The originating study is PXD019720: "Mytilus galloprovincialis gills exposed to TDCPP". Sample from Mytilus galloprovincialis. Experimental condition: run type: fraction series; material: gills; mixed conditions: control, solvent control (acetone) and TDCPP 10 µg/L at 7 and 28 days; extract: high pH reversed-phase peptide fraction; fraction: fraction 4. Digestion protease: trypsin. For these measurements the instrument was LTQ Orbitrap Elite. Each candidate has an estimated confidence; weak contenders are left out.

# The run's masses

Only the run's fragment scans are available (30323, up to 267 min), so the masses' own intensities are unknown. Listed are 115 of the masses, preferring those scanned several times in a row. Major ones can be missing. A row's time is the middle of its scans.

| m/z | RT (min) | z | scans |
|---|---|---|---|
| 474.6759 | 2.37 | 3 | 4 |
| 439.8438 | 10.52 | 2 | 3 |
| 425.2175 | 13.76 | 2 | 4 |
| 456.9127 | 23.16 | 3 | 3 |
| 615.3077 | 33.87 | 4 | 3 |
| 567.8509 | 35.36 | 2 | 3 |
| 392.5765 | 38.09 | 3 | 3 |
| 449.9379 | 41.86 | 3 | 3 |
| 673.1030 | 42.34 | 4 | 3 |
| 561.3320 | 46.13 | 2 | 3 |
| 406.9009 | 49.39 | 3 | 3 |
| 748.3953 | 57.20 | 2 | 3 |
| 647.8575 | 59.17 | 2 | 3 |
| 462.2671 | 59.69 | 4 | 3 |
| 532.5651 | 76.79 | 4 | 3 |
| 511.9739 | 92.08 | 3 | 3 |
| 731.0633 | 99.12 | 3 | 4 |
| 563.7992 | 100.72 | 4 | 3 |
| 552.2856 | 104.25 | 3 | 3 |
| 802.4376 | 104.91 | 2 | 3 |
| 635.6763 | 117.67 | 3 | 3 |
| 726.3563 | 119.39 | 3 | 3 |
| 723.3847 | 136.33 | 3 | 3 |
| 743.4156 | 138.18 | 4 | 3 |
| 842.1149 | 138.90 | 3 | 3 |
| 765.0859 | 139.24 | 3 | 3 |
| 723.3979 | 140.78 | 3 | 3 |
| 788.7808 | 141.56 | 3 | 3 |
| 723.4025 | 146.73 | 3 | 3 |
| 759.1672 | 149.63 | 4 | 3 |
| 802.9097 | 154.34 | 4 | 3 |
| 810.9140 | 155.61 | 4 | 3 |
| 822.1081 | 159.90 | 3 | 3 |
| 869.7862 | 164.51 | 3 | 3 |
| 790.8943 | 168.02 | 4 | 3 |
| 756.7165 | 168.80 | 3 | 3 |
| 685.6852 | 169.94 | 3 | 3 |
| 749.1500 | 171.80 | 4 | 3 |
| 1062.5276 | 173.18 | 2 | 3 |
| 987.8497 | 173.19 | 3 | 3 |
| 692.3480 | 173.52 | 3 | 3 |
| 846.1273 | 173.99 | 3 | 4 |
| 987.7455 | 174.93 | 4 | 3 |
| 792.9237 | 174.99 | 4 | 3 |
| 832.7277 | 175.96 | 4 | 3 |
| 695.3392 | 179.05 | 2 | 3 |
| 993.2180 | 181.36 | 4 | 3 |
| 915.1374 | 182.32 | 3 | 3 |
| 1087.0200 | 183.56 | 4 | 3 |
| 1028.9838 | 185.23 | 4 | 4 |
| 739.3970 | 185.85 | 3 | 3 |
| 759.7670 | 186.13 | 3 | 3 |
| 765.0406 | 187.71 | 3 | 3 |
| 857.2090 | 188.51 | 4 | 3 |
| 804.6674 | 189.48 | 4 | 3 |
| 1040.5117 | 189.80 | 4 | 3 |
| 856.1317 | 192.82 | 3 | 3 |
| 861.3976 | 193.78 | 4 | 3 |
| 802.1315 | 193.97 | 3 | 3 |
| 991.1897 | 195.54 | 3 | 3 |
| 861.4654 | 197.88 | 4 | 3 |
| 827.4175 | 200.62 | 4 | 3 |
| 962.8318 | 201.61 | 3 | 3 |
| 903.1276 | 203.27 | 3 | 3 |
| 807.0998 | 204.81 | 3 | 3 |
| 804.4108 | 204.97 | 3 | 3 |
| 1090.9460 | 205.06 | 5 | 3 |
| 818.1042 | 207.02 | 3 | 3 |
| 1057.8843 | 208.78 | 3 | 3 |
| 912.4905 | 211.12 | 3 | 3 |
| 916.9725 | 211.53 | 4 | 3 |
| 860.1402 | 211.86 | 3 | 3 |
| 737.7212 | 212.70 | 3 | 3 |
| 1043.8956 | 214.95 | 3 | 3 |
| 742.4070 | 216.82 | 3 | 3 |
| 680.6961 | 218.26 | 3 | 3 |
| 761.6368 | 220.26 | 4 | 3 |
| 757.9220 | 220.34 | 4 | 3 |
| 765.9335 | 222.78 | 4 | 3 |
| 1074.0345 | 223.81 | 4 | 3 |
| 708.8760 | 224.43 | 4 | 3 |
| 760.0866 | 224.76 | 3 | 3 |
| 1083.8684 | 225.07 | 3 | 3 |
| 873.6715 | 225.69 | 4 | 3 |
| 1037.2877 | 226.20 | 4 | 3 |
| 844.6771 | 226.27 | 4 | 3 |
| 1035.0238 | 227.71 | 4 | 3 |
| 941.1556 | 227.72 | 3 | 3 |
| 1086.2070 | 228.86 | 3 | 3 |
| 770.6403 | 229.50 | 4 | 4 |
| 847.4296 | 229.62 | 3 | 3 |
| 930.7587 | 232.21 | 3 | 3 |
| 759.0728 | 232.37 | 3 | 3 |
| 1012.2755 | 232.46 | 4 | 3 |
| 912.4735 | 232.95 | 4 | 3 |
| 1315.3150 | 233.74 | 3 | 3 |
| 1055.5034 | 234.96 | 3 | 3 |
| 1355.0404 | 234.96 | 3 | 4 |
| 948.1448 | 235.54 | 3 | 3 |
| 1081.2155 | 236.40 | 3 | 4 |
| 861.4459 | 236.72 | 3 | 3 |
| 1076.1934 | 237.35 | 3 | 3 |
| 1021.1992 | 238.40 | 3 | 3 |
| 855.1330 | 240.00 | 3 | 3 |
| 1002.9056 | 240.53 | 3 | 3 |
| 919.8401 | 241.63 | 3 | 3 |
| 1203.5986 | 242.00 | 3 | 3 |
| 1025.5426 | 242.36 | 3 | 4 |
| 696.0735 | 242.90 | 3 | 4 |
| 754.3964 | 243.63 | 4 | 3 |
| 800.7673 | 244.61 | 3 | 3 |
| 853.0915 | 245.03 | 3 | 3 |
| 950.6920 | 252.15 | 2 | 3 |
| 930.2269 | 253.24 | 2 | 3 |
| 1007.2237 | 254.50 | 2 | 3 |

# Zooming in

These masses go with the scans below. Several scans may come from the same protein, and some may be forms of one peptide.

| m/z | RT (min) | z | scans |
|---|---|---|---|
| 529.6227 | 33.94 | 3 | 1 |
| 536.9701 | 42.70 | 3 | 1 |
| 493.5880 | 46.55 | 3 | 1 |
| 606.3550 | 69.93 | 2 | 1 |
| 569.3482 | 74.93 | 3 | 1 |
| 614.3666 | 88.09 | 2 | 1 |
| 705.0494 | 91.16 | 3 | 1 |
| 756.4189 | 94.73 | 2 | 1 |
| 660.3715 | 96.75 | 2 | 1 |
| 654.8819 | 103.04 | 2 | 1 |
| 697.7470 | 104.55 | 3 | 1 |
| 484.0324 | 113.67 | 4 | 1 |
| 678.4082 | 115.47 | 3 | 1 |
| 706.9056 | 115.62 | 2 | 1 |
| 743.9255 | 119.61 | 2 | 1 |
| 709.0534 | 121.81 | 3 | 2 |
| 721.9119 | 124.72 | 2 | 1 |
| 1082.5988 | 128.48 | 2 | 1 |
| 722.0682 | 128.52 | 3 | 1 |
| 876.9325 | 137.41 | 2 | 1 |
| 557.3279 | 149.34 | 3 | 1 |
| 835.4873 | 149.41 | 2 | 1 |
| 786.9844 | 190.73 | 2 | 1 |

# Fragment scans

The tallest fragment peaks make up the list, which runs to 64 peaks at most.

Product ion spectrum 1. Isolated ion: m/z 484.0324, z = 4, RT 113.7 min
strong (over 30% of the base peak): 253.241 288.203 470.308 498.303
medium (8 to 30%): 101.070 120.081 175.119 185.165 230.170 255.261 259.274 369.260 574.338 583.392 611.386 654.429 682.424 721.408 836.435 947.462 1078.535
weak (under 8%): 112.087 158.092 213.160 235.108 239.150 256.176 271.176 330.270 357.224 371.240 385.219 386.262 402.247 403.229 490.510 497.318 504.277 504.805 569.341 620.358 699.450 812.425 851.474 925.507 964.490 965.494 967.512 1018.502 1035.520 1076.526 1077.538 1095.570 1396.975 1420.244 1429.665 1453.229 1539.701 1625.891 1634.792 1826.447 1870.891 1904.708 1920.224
Assignments: 175.119 -> y1 +R; 288.203 -> y2 +L; 403.229 -> y3 +D; 504.277 -> y4 +T; 504.805 -> y6++ +FK(tmt); 213.160 -> b2 +LV; 369.260 -> b3 +R; 498.303 -> b4 +E; 611.386 -> b5 +I; 682.424 -> b6 +A; 925.507 -> b8 +QD; 158.092 -> y1-NH3; 271.176 -> y2-NH3; 385.219 -> y3-H2O; 185.165 -> a2; 470.308 -> a4; 583.392 -> a5; 654.429 -> a6; 256.176 -> int VR; 574.338 -> int K(tmt)TD; 620.358 -> int DFK(tmt); 721.408 -> int DFK(tmt)T; 101.070 -> imm. Q; 112.087 -> imm. R-NH3; 120.081 -> imm. F; 230.170 -> tag ion
Assignment: LVREIAQDFK(tmt)TDLR (very strong, 99%)
Source protein: Histone H2A (MGAL_10B000810, A0A8B6F4A1)

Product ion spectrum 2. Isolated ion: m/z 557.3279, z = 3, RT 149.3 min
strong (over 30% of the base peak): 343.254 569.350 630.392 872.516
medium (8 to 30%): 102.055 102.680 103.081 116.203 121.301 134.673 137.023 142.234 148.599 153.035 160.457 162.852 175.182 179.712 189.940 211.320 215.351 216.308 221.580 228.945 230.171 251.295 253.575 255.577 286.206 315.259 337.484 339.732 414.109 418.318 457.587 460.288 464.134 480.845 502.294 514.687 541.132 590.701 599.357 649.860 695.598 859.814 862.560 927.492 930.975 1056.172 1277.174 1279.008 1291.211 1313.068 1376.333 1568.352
Assignments: 460.288 -> y4; 630.392 -> y6 +GL; 872.516 -> y8 +EL; 343.254 -> b1 +(tmt)-I; 569.350 -> b3 +PE; 927.492 -> b6 +TQE; 315.259 -> a1; 102.055 -> imm. E; 230.171 -> tag ion
Assignment: (tmt)-IPETQELGLAITR (very strong, 99%)
Source protein: Protocadherin Fat 4 (MGAL_10B068602, A0A8B6FW24)

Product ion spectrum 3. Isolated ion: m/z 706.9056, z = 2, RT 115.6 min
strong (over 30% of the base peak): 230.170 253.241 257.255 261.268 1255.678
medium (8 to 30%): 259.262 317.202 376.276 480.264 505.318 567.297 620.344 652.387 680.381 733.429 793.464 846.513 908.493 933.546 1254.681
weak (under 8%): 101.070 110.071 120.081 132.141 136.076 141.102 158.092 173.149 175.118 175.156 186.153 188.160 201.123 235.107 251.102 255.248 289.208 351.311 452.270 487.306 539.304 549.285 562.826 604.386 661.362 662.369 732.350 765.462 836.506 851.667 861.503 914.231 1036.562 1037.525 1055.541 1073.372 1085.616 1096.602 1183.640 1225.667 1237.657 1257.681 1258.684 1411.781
Assignments: 376.276 -> y1 +K(tmt); 505.318 -> y2 +E; 620.344 -> y3 +D; 733.429 -> y4 +L; 846.513 -> y5 +I; 933.546 -> y6 +S; 1096.602 -> y7 +Y; 317.202 -> b1 +(tmt)-S; 480.264 -> b2 +Y; 567.297 -> b3 +S; 680.381 -> b4 +I; 793.464 -> b5 +L; 908.493 -> b6 +D; 487.306 -> y2-H2O; 549.285 -> b3-H2O; 662.369 -> b4-H2O; 289.208 -> a1; 452.270 -> a2; 539.304 -> a3; 652.387 -> a4; 136.076 -> imm. Y; 230.170 -> tag ion
Assignment: (tmt)-SYSILDEK(tmt) (very strong, 99%)
Source protein: Dimethylargininase (MGAL_10B057303, A0A8B6D255)

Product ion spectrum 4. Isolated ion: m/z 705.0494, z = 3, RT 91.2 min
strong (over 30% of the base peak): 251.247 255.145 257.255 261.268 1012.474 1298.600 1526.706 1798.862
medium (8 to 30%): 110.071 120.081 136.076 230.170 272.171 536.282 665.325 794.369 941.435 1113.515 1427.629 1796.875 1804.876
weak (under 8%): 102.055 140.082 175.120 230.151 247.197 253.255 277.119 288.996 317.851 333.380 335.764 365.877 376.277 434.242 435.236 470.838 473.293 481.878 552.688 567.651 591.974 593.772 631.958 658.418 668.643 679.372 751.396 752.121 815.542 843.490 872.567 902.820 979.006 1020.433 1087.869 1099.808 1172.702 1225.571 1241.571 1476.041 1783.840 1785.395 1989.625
Assignments: 175.120 -> y1 +R; 272.171 -> y2 +P; 435.236 -> y3 +Y; 536.282 -> y4 +T; 665.325 -> y5 +E; 794.369 -> y6 +E; 941.435 -> y7 +F; 1012.474 -> y8 +A; 1113.515 -> y9 +T; 1241.571 -> y10 +Q; 1298.600 -> y11 +G; 1427.629 -> y12 +E; 1526.706 -> y13 +V; 815.542 -> b3 +(tmt)-K(tmt)VE; 872.567 -> b4 +G; 1172.702 -> b7 +QTA; 255.145 -> y2-NH3; 277.119 -> int FE; 102.055 -> imm. E; 120.081 -> imm. F; 136.076 -> imm. Y; 230.170 -> tag ion
Assignment: (tmt)-K(tmt)VEGQTAFEETYPR (very strong, 99%)
Source protein: Protein SSUH2 homolog (MGAL_10B031343, A0A8B6BW57)

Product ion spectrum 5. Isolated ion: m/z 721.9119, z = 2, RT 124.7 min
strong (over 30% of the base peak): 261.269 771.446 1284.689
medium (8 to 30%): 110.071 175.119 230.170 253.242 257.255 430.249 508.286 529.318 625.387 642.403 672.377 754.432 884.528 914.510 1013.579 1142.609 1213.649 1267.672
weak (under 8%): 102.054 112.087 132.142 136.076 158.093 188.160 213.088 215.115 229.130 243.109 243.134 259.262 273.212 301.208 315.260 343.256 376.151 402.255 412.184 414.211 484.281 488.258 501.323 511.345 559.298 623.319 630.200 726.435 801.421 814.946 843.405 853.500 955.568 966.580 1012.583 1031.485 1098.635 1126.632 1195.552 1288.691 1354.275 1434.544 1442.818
Assignments: 175.119 -> y1 +R; 488.258 -> y5; 559.298 -> y6 +A; 672.377 -> y7 +L; 801.421 -> y8 +E; 914.510 -> y9 +L; 1013.579 -> y10 +V; 1142.609 -> y11 +E; 301.208 -> b1 +(tmt)-A; 430.249 -> b2 +E; 529.318 -> b3 +V; 642.403 -> b4 +L; 771.446 -> b5 +E; 884.528 -> b6 +L; 955.568 -> b7 +A; 1012.583 -> b8 +G; 1126.632 -> b9 +N; 158.093 -> y1-NH3; 229.130 -> y2-NH3; 414.211 -> y4-NH3; 273.212 -> a1; 402.255 -> a2; 501.323 -> a3; 1098.635 -> a9; 1442.818 -> precursor; 243.109 -> int AGN; 102.054 -> imm. E; 112.087 -> imm. R-NH3; 230.170 -> tag ion
Assignment: (tmt)-AEVLELAGNAAR (very strong, 99%)
Source protein: Histone H2A (MGAL_10B000810, A0A8B6F4A1)

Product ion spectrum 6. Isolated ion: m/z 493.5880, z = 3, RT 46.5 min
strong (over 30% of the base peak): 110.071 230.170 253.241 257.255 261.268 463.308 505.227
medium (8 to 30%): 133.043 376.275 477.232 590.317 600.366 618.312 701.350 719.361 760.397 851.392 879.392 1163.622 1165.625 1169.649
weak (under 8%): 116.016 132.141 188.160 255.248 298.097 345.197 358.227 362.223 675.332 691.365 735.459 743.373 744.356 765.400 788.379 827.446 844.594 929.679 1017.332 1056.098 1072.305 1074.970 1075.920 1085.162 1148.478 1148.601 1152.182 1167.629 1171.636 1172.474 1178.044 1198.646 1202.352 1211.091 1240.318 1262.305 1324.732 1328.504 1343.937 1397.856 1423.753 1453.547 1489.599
Assignments: 376.275 -> y1 +K(tmt); 463.308 -> y2 +S; 600.366 -> y3 +H; 760.397 -> y4 +C(cam); 345.197 -> b1 +(tmt)-D; 505.227 -> b2 +C(cam); 618.312 -> b3 +L; 719.361 -> b4 +T; 879.392 -> b5 +C(cam); 743.373 -> y4-NH3; 701.350 -> b4-H2O; 477.232 -> a2; 590.317 -> a3; 691.365 -> a4; 851.392 -> a5; 298.097 -> int C(cam)H; 110.071 -> imm. H; 133.043 -> imm. C(cam); 230.170 -> tag ion
Assignment: (tmt)-DC(cam)LTC(cam)HSK(tmt) (very strong, 99%)
Source protein: Protein SSUH2 homolog (MGAL_10B031343, A0A8B6BW57)

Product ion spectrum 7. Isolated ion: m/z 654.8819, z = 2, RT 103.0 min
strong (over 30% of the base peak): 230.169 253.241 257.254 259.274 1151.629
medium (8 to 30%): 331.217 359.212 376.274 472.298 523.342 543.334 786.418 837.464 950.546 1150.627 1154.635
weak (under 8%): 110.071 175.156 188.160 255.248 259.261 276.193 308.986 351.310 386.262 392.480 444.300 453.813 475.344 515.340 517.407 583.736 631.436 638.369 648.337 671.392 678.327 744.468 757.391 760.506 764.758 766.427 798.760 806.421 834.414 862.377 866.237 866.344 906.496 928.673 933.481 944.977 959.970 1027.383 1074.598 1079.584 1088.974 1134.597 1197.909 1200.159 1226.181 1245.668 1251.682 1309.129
Assignments: 376.274 -> y1 +K(tmt); 523.342 -> y2 +F; 638.369 -> y3 +D; 766.427 -> y4 +Q; 837.464 -> y5 +A; 950.546 -> y6 +I; 359.212 -> b1 +(tmt)-E; 472.298 -> b2 +I; 543.334 -> b3 +A; 671.392 -> b4 +Q; 786.418 -> b5 +D; 933.481 -> b6 +F; 331.217 -> a1; 444.300 -> a2; 515.340 -> a3; 230.169 -> tag ion
Assignment: (tmt)-EIAQDFK(tmt) (very strong, 99%)
Source protein: Histone H2A (MGAL_10B000810, A0A8B6F4A1)

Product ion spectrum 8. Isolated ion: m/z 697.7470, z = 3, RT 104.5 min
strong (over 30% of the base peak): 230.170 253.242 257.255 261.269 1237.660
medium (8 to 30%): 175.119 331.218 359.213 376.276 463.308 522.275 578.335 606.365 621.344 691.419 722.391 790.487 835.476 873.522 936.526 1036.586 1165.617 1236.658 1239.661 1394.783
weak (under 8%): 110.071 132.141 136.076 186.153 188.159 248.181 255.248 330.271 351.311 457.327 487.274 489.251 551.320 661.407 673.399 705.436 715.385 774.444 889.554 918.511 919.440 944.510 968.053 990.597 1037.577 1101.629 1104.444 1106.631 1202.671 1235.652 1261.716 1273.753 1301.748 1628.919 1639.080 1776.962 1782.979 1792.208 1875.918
Assignments: 376.276 -> y1 +K(tmt); 463.308 -> y2 +S; 578.335 -> y3 +D; 691.419 -> y4 +L; 790.487 -> y5 +V; 889.554 -> y6 +V; 990.597 -> y7 +T; 1261.716 -> y10 +GVD; 1101.629 -> b6; 551.320 -> b6++; 1202.671 -> b7 +T; 1301.748 -> b8 +V; 1628.919 -> b11 +VLD; 1273.753 -> a8; 230.170 -> tag ion
Assignment: (tmt)-QK(tmt)DGVDTVVLDSK(tmt) (very strong, 99%)
Source protein: Leukotriene A(4) hydrolase (MGAL_10B066083, A0A8B6ELP5)

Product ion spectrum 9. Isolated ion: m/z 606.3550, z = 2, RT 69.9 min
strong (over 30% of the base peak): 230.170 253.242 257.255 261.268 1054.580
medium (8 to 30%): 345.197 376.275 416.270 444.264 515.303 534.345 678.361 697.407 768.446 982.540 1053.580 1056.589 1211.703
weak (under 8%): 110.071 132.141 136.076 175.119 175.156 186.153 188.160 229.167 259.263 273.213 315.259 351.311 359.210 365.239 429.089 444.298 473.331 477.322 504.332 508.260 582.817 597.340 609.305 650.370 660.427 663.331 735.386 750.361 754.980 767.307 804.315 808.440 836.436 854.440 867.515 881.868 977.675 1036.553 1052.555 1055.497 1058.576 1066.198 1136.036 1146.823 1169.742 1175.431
Assignments: 376.275 -> y1 +K(tmt); 477.322 -> y2 +T; 534.345 -> y3 +G; 697.407 -> y4 +Y; 768.446 -> y5 +A; 867.515 -> y6 +V; 345.197 -> b1 +(tmt)-D; 444.264 -> b2 +V; 515.303 -> b3 +A; 678.361 -> b4 +Y; 735.386 -> b5 +G; 836.436 -> b6 +T; 416.270 -> a2; 650.370 -> a4; 808.440 -> a6; 1211.703 -> precursor; 136.076 -> imm. Y; 230.170 -> tag ion
Assignment: (tmt)-DVAYGTK(tmt) (very strong, 99%)
Source protein: Protein fantom (MGAL_10B072550, A0A8B6C3X4)

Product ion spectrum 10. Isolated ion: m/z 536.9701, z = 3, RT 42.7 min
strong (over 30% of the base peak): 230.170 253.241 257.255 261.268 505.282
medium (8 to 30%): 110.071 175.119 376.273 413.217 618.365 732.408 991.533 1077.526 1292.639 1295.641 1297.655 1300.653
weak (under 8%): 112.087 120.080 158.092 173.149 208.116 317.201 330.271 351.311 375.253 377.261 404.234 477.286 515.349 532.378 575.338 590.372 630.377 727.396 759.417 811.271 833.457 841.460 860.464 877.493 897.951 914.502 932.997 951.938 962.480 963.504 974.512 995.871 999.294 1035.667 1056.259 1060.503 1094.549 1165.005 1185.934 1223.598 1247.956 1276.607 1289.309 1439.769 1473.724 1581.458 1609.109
Assignments: 175.119 -> y1 +R; 532.378 -> y2 +K(tmt); 877.493 -> y5 +TED; 991.533 -> y6 +N; 317.201 -> b1 +(tmt)-S; 404.234 -> b2 +S; 505.282 -> b3 +T; 618.365 -> b4 +L; 732.408 -> b5 +N; 833.457 -> b6 +T; 1077.526 -> b8 +ED; 158.092 -> y1-NH3; 515.349 -> y2-NH3; 630.377 -> y3-NH3; 759.417 -> y4-NH3; 860.464 -> y5-NH3; 974.512 -> y6-NH3; 1060.503 -> b8-NH3; 477.286 -> a3; 590.372 -> a4; 112.087 -> imm. R-NH3; 230.170 -> tag ion
Assignment: (tmt)-SSTLNTEDK(tmt)R (very strong, 99%)
Source protein: Myticalin C1 (A0A286RMV1)

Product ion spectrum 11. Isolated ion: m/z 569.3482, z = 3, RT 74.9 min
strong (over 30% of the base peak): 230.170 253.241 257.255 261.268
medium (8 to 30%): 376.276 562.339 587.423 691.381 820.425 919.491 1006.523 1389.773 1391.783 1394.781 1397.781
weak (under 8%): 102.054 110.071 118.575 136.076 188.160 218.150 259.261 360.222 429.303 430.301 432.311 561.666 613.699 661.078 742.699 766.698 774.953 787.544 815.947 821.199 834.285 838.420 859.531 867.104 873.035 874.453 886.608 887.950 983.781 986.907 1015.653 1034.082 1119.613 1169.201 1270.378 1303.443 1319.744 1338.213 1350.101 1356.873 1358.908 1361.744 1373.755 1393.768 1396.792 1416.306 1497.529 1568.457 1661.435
Assignments: 376.276 -> y1 +K(tmt); 562.339 -> y3 +GE; 691.381 -> y4 +E; 820.425 -> y5 +E; 919.491 -> y6 +V; 1006.523 -> y7 +S; 1119.613 -> y8 +I; 587.423 -> b1 +(tmt)-K(tmt); 787.544 -> b3 +IS; 886.608 -> b4 +V; 1015.653 -> b5 +E; 102.054 -> imm. E; 230.170 -> tag ion
Assignment: (tmt)-K(tmt)ISVEEGEK(tmt) (very strong, 99%)
Source protein: rRNA 2'-O-methyltransferase fibrillarin (MGAL_10B073723, A0A8B6ENU1)

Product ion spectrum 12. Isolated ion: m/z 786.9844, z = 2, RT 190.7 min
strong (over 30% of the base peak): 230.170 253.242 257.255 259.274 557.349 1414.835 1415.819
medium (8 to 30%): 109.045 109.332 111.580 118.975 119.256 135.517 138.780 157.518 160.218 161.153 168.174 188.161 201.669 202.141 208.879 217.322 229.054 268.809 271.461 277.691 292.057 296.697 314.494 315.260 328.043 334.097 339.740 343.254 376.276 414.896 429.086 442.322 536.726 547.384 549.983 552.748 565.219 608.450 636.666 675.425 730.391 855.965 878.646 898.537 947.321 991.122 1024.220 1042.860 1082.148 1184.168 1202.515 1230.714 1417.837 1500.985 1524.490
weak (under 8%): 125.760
Assignments: 376.276 -> y1 +K(tmt); 675.425 -> y4 +EGL; 1230.714 -> y9; 343.254 -> b1 +(tmt)-L; 442.322 -> b2 +V; 557.349 -> b3 +D; 898.537 -> b6 +LLD; 315.260 -> a1; 230.170 -> tag ion
Assignment: (tmt)-LVDLLDEGLK(tmt) (strong, 95%)
Source protein: arginine--tRNA ligase (MGAL_10B017580, A0A8B6GWB0)

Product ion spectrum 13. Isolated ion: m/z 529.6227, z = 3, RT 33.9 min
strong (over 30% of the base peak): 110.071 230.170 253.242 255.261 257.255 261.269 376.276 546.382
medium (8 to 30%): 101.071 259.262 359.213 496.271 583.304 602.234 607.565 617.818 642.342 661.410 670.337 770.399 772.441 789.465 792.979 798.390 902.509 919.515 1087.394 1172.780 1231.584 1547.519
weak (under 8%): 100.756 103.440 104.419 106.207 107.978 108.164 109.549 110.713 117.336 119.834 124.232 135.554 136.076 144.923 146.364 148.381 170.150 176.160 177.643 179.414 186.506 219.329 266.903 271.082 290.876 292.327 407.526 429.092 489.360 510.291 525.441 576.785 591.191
Assignments: 376.276 -> y1 +K(tmt); 489.360 -> y2 +I; 546.382 -> y3 +G; 661.410 -> y4 +D; 789.465 -> y5 +Q; 359.213 -> b1 +(tmt)-E; 496.271 -> b2 +H; 583.304 -> b3 +S; 670.337 -> b4 +S; 798.390 -> b5 +Q; 772.441 -> y5-NH3; 642.342 -> a4; 770.399 -> a5; 101.071 -> imm. Q; 110.071 -> imm. H; 230.170 -> tag ion
Assignment: (tmt)-EHSSQQDGIK(tmt) (very strong, 99%)
Source protein: Programmed cell death 8 (Apoptosis-inducing factor) (MGAL_10B067766, A0A8B6CT11)

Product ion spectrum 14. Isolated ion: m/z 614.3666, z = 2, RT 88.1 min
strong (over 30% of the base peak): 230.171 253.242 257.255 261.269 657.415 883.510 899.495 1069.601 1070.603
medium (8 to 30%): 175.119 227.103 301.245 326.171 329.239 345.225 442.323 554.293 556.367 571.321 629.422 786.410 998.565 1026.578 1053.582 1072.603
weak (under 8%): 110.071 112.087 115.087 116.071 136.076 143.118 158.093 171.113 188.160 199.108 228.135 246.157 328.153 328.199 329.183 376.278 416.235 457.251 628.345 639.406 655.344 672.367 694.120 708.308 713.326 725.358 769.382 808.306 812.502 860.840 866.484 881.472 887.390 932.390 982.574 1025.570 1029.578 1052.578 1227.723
Assignments: 175.119 -> y1 +R; 246.157 -> y2 +A; 345.225 -> y3 +V; 571.321 -> y5 +PE; 672.367 -> y6 +T; 786.410 -> y7 +N; 899.495 -> y8 +L; 329.239 -> b1 +(tmt)-V; 442.323 -> b2 +L; 556.367 -> b3 +N; 657.415 -> b4 +T; 883.510 -> b6 +PE; 982.574 -> b7 +V; 158.093 -> y1-NH3; 328.199 -> y3-NH3; 554.293 -> y5-NH3; 655.344 -> y6-NH3; 769.382 -> y7-NH3; 639.406 -> b4-H2O; 866.484 -> b6-NH3; 301.245 -> a1; 629.422 -> a4; 1227.723 -> precursor; 326.171 -> int PEV; 328.153 -> int TPE; 329.183 -> int LNT; 112.087 -> imm. R-NH3; 230.171 -> tag ion
Assignment: (tmt)-VLNTPEVAR (very strong, 99%)
Source protein: EH domain-containing protein 1 (MGAL_10B084534, A0A8B6D865)

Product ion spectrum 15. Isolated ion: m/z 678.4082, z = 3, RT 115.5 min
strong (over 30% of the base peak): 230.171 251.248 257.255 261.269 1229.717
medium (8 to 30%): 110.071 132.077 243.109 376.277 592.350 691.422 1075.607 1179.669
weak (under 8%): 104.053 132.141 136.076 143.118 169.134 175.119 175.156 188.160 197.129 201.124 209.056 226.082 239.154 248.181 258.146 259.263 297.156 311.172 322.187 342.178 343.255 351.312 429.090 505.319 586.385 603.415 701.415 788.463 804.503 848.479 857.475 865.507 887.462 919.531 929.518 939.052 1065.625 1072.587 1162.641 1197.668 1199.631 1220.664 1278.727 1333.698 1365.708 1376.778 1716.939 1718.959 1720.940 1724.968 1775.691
Assignments: 376.277 -> y1 +K(tmt); 505.319 -> y2 +E; 592.350 -> y3 +S; 691.422 -> y4 +V; 804.503 -> y5 +I; 919.531 -> y6 +D; 1333.698 -> y10; 343.255 -> b1 +(tmt)-I; 1229.717 -> b7; 230.171 -> tag ion
Assignment: (tmt)-IK(tmt)EEGVDIVSEK(tmt) (very strong, 99%)
Source protein: Programmed cell death 8 (Apoptosis-inducing factor) (MGAL_10B067766, A0A8B6CT11)

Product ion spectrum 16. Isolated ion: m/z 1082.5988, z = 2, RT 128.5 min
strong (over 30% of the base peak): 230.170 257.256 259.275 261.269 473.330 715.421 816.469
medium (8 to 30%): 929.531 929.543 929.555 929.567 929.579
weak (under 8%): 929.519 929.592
Assignments: 473.330 -> y2 +PK(tmt); 715.421 -> b5; 816.469 -> b6 +T; 929.555 -> b7 +I; 230.170 -> tag ion
Assignment: (tmt)-GVTVETITPGDGATYPK(tmt) (strong, 90%)
Source protein: peptidylprolyl isomerase (MGAL_10B058878, A0A8B6FDL4)

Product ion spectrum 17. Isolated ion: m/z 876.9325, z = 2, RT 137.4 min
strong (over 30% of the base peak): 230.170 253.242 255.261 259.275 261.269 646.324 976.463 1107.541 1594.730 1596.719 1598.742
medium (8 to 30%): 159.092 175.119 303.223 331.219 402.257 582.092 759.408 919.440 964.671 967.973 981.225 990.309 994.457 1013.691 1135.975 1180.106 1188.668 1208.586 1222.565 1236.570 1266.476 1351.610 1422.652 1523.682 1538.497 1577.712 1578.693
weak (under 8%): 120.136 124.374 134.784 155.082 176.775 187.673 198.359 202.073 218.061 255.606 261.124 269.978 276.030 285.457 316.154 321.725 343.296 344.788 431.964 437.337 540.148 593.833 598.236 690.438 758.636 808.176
Assignments: 175.119 -> y1 +R; 994.457 -> y8; 1107.541 -> y9 +L; 1222.565 -> y10 +D; 1351.610 -> y11 +E; 1422.652 -> y12 +A; 331.219 -> b1 +(tmt)-T; 402.257 -> b2 +A; 646.324 -> b4 +ED; 759.408 -> b5 +L; 919.440 -> b6 +C(cam); 976.463 -> b7 +G; 1236.570 -> b9 +PY; 303.223 -> a1; 1208.586 -> a9; 159.092 -> imm. W; 230.170 -> tag ion
Assignment: (tmt)-TAEDLC(cam)GPYVWGR (very strong, 99%)
Source protein: Leukotriene A(4) hydrolase (MGAL_10B066083, A0A8B6ELP5)

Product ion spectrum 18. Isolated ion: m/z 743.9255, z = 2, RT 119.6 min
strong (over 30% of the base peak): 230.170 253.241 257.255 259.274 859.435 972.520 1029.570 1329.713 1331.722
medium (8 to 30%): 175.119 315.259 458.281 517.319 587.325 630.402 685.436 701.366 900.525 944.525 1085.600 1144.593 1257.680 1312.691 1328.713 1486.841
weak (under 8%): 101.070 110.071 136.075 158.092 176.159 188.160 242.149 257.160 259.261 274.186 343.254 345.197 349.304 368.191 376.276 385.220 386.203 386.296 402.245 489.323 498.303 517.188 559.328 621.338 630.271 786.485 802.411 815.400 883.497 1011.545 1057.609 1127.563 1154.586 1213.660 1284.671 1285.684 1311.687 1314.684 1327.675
Assignments: 175.119 -> y1 +R; 274.186 -> y2 +V; 402.245 -> y3 +Q; 685.436 -> y6 +GLI; 786.485 -> y7 +T; 900.525 -> y8 +N; 1029.570 -> y9 +E; 1144.593 -> y10 +D; 343.254 -> b1 +(tmt)-I; 458.281 -> b2 +D; 587.325 -> b3 +E; 701.366 -> b4 +N; 802.411 -> b5 +T; 859.435 -> b6 +G; 972.520 -> b7 +L; 1085.600 -> b8 +I; 1213.660 -> b9 +Q; 158.092 -> y1-NH3; 257.160 -> y2-NH3; 385.220 -> y3-NH3; 498.303 -> y4-NH3; 883.497 -> y8-NH3; 1127.563 -> y10-NH3; 315.259 -> a1; 559.328 -> a3; 944.525 -> a7; 1057.609 -> a8; 1486.841 -> precursor; 386.203 -> int NTGL; 101.070 -> imm. Q; 230.170 -> tag ion
Assignment: (tmt)-IDENTGLIQVR (very strong, 99%)
Source protein: Protocadherin Fat 4 (MGAL_10B068602, A0A8B6FW24)

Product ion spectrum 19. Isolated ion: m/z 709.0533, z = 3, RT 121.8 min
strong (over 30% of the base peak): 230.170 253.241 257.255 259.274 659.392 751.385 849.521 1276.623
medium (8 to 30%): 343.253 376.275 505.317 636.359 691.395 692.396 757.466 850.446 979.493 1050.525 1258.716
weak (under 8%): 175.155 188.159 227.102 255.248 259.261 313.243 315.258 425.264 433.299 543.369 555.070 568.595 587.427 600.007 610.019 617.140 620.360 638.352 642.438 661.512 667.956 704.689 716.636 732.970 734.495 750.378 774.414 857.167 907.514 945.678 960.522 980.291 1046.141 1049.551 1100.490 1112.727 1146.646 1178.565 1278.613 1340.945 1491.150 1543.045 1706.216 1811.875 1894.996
Assignments: 376.275 -> y1 +K(tmt); 505.317 -> y2 +E; 636.359 -> y3 +M; 751.385 -> y4 +D; 850.446 -> y5 +V; 979.493 -> y6 +E; 1050.525 -> y7 +A; 1276.623 -> y9 +PE; 587.427 -> b1 +(tmt)-K(tmt); 734.495 -> b2 +F; 849.521 -> b3 +D; 425.264 -> b3++; 1146.646 -> b6 +PEA; 638.352 -> b7++ +E; 230.170 -> tag ion
Assignment: (tmt)-K(tmt)FDPEAEVDMEK(tmt) (very strong, 99%)
Source protein: Dimethylargininase (MGAL_10B057303, A0A8B6D255)

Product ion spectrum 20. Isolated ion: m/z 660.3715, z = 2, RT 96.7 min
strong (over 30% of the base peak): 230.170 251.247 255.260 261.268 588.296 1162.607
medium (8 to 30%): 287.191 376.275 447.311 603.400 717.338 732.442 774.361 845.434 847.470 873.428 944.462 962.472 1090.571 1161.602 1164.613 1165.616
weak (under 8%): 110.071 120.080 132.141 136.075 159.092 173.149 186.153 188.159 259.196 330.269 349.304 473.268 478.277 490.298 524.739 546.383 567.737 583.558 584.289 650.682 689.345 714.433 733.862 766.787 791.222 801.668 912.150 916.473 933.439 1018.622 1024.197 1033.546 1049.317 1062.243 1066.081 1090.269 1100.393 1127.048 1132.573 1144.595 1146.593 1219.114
Assignments: 376.275 -> y1 +K(tmt); 447.311 -> y2 +A; 546.383 -> y3 +V; 603.400 -> y4 +G; 732.442 -> y5 +E; 847.470 -> y6 +D; 1033.546 -> y7 +W; 287.191 -> b1 +(tmt)-G; 473.268 -> b2 +W; 588.296 -> b3 +D; 717.338 -> b4 +E; 774.361 -> b5 +G; 873.428 -> b6 +V; 944.462 -> b7 +A; 714.433 -> y5-H2O; 259.196 -> a1; 689.345 -> a4; 845.434 -> a6; 916.473 -> a7; 159.092 -> imm. W; 230.170 -> tag ion
Assignment: (tmt)-GWDEGVAK(tmt) (very strong, 99%)
Source protein: peptidylprolyl isomerase (MGAL_10B058878, A0A8B6FDL4)

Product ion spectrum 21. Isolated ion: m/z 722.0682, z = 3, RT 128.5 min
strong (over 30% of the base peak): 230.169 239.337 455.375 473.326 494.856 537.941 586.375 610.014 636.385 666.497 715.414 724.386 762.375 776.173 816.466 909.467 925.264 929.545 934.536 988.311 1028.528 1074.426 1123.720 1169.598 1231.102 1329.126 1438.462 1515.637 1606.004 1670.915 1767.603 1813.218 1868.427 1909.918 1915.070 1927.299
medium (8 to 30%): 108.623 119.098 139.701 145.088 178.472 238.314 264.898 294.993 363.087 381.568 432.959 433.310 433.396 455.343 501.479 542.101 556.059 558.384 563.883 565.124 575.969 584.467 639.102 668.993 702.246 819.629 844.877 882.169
The same neutral mass as scan 16, at another charge and at about the same time. Recurring here: that scan's b5, b6, b7 and y2.
Assignments: 473.326 -> y2 +PK(tmt); 636.385 -> y3 +Y; 586.375 -> b4; 715.414 -> b5 +E; 816.466 -> b6 +T; 929.545 -> b7 +I; 230.169 -> tag ion
Assignment: (tmt)-GVTVETITPGDGATYPK(tmt) (strong, 90%)
Source protein: peptidylprolyl isomerase (MGAL_10B058878, A0A8B6FDL4)

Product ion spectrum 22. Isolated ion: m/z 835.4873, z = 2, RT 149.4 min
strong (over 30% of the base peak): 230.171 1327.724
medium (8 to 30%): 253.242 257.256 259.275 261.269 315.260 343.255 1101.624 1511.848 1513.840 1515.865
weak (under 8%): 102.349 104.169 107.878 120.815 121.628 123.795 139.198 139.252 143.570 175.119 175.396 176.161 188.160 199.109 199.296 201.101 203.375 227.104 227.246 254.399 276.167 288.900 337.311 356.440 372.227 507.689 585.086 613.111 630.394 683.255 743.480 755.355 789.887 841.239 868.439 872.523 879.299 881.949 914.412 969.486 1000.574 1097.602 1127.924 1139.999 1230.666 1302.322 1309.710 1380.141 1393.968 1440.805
Same neutral mass as scan 2, in a different charge state and at about the same time. Recurring here: that scan's b1, y6 and y8.
Assignments: 175.119 -> y1 +R; 276.167 -> y2 +T; 630.394 -> y6; 743.480 -> y7 +L; 872.523 -> y8 +E; 1000.574 -> y9 +Q; 1101.624 -> y10 +T; 1230.666 -> y11 +E; 1327.724 -> y12 +P; 343.255 -> b1 +(tmt)-I; 1097.602 -> b8; 372.227 -> y3-NH3; 1309.710 -> y12-H2O; 315.260 -> a1; 199.109 -> int PE-CO; 227.104 -> int PE; 230.171 -> tag ion
Assignment: (tmt)-IPETQELGLAITR (very strong, 99%)
Source protein: Protocadherin Fat 4 (MGAL_10B068602, A0A8B6FW24)

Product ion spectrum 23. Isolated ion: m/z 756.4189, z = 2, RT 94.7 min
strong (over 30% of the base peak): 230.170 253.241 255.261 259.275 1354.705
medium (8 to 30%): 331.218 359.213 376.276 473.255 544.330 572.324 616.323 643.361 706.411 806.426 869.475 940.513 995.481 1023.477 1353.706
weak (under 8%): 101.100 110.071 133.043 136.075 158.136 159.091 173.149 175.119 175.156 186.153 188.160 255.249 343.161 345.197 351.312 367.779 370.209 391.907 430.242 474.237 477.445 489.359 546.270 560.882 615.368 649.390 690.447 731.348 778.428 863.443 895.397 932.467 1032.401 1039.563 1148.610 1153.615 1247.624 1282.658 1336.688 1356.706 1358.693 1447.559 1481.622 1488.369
Assignments: 376.276 -> y1 +K(tmt); 489.359 -> y2 +I; 649.390 -> y3 +C(cam); 706.411 -> y4 +G; 869.475 -> y5 +Y; 940.513 -> y6 +A; 1153.615 -> y8 +NV; 359.213 -> b1 +(tmt)-E; 473.255 -> b2 +N; 572.324 -> b3 +V; 643.361 -> b4 +A; 806.426 -> b5 +Y; 863.443 -> b6 +G; 1023.477 -> b7 +C(cam); 345.197 -> y4-NH3++; 331.218 -> a1; 544.330 -> a3; 615.368 -> a4; 778.428 -> a5; 995.481 -> a7; 133.043 -> imm. C(cam); 136.075 -> imm. Y; 230.170 -> tag ion
Assignment: (tmt)-ENVAYGC(cam)IK(tmt) (very strong, 99%)
Source protein: arginine--tRNA ligase (MGAL_10B017580, A0A8B6GWB0)

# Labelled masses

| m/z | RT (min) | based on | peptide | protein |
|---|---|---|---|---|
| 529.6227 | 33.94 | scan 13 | (tmt)-EHSSQQDGIK(tmt) | Programmed cell death 8 (Apoptosis-inducing factor) (A0A8B6CT11) |
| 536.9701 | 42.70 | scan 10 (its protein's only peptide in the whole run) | (tmt)-SSTLNTEDK(tmt)R | Myticalin C1 (A0A286RMV1) (rests on one peptide) |
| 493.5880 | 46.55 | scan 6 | (tmt)-DC(cam)LTC(cam)HSK(tmt) | Protein SSUH2 homolog (A0A8B6BW57) |
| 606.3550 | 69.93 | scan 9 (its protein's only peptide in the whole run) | (tmt)-DVAYGTK(tmt) | Protein fantom (A0A8B6C3X4) (rests on one peptide) |
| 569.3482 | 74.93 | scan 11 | (tmt)-K(tmt)ISVEEGEK(tmt) | rRNA 2'-O-methyltransferase fibrillarin (A0A8B6ENU1) |
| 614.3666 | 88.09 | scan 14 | (tmt)-VLNTPEVAR | EH domain-containing protein 1 (A0A8B6D865) |
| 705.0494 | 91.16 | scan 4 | (tmt)-K(tmt)VEGQTAFEETYPR | Protein SSUH2 homolog (A0A8B6BW57) |
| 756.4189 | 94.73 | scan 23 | (tmt)-ENVAYGC(cam)IK(tmt) | arginine--tRNA ligase (A0A8B6GWB0) |
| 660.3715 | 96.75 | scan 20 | (tmt)-GWDEGVAK(tmt) | peptidylprolyl isomerase (A0A8B6FDL4) |
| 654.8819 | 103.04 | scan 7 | (tmt)-EIAQDFK(tmt) | Histone H2A (A0A8B6F4A1) |
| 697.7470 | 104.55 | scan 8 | (tmt)-QK(tmt)DGVDTVVLDSK(tmt) | Leukotriene A(4) hydrolase (A0A8B6ELP5) |
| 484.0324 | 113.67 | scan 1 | LVREIAQDFK(tmt)TDLR | Histone H2A (A0A8B6F4A1) |
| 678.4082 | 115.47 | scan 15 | (tmt)-IK(tmt)EEGVDIVSEK(tmt) | Programmed cell death 8 (Apoptosis-inducing factor) (A0A8B6CT11) |
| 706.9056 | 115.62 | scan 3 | (tmt)-SYSILDEK(tmt) | Dimethylargininase (A0A8B6D255) |
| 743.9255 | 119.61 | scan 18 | (tmt)-IDENTGLIQVR | Protocadherin Fat 4 (A0A8B6FW24) |
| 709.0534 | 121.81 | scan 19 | (tmt)-K(tmt)FDPEAEVDMEK(tmt) | Dimethylargininase (A0A8B6D255) |
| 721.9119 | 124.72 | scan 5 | (tmt)-AEVLELAGNAAR | Histone H2A (A0A8B6F4A1) |
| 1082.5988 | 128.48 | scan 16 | (tmt)-GVTVETITPGDGATYPK(tmt) | peptidylprolyl isomerase (A0A8B6FDL4) |
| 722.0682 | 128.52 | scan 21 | (tmt)-GVTVETITPGDGATYPK(tmt) | peptidylprolyl isomerase (A0A8B6FDL4) |
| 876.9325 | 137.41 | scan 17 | (tmt)-TAEDLC(cam)GPYVWGR | Leukotriene A(4) hydrolase (A0A8B6ELP5) |
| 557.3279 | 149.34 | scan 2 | (tmt)-IPETQELGLAITR | Protocadherin Fat 4 (A0A8B6FW24) |
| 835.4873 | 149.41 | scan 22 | (tmt)-IPETQELGLAITR | Protocadherin Fat 4 (A0A8B6FW24) |
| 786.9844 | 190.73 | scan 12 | (tmt)-LVDLLDEGLK(tmt) | arginine--tRNA ligase (A0A8B6GWB0) |

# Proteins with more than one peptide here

- Scans 1, 5 and 7: 3 peptides of Histone H2A (MGAL_10B000810, A0A8B6F4A1). These scans cover residues 53-64 and 197-210 of its 262 residues.
- Scans 2, 18 and 22: 2 peptides of Protocadherin Fat 4 (MGAL_10B068602, A0A8B6FW24). These scans cover residues 197-207 and 261-273 of its 866 residues.
- Scans 3 and 19: 2 peptides of Dimethylargininase (MGAL_10B057303, A0A8B6D255). These scans cover residues 30-41 and 242-249 of its 303 residues.
- Scans 4 and 6: 2 peptides of Protein SSUH2 homolog (MGAL_10B031343, A0A8B6BW57). These scans cover residues 239-246 and 291-304 of its 385 residues.
- Scans 8 and 17: 2 peptides of Leukotriene A(4) hydrolase (MGAL_10B066083, A0A8B6ELP5). These scans cover residues 23-35 and 221-233 of its 591 residues.
- Scans 12 and 23: 2 peptides of arginine--tRNA ligase (MGAL_10B017580, A0A8B6GWB0). These scans cover residues 25-34 and 59-67 of its 223 residues.
- Scans 13 and 15: 2 peptides of Programmed cell death 8 (Apoptosis-inducing factor) (MGAL_10B067766, A0A8B6CT11). These scans cover residues 45-56 and 206-215 of its 308 residues.
- Scans 16, 20 and 21: 2 peptides of peptidylprolyl isomerase (MGAL_10B058878, A0A8B6FDL4). These scans cover residues 2-18 and 59-66 of its 144 residues.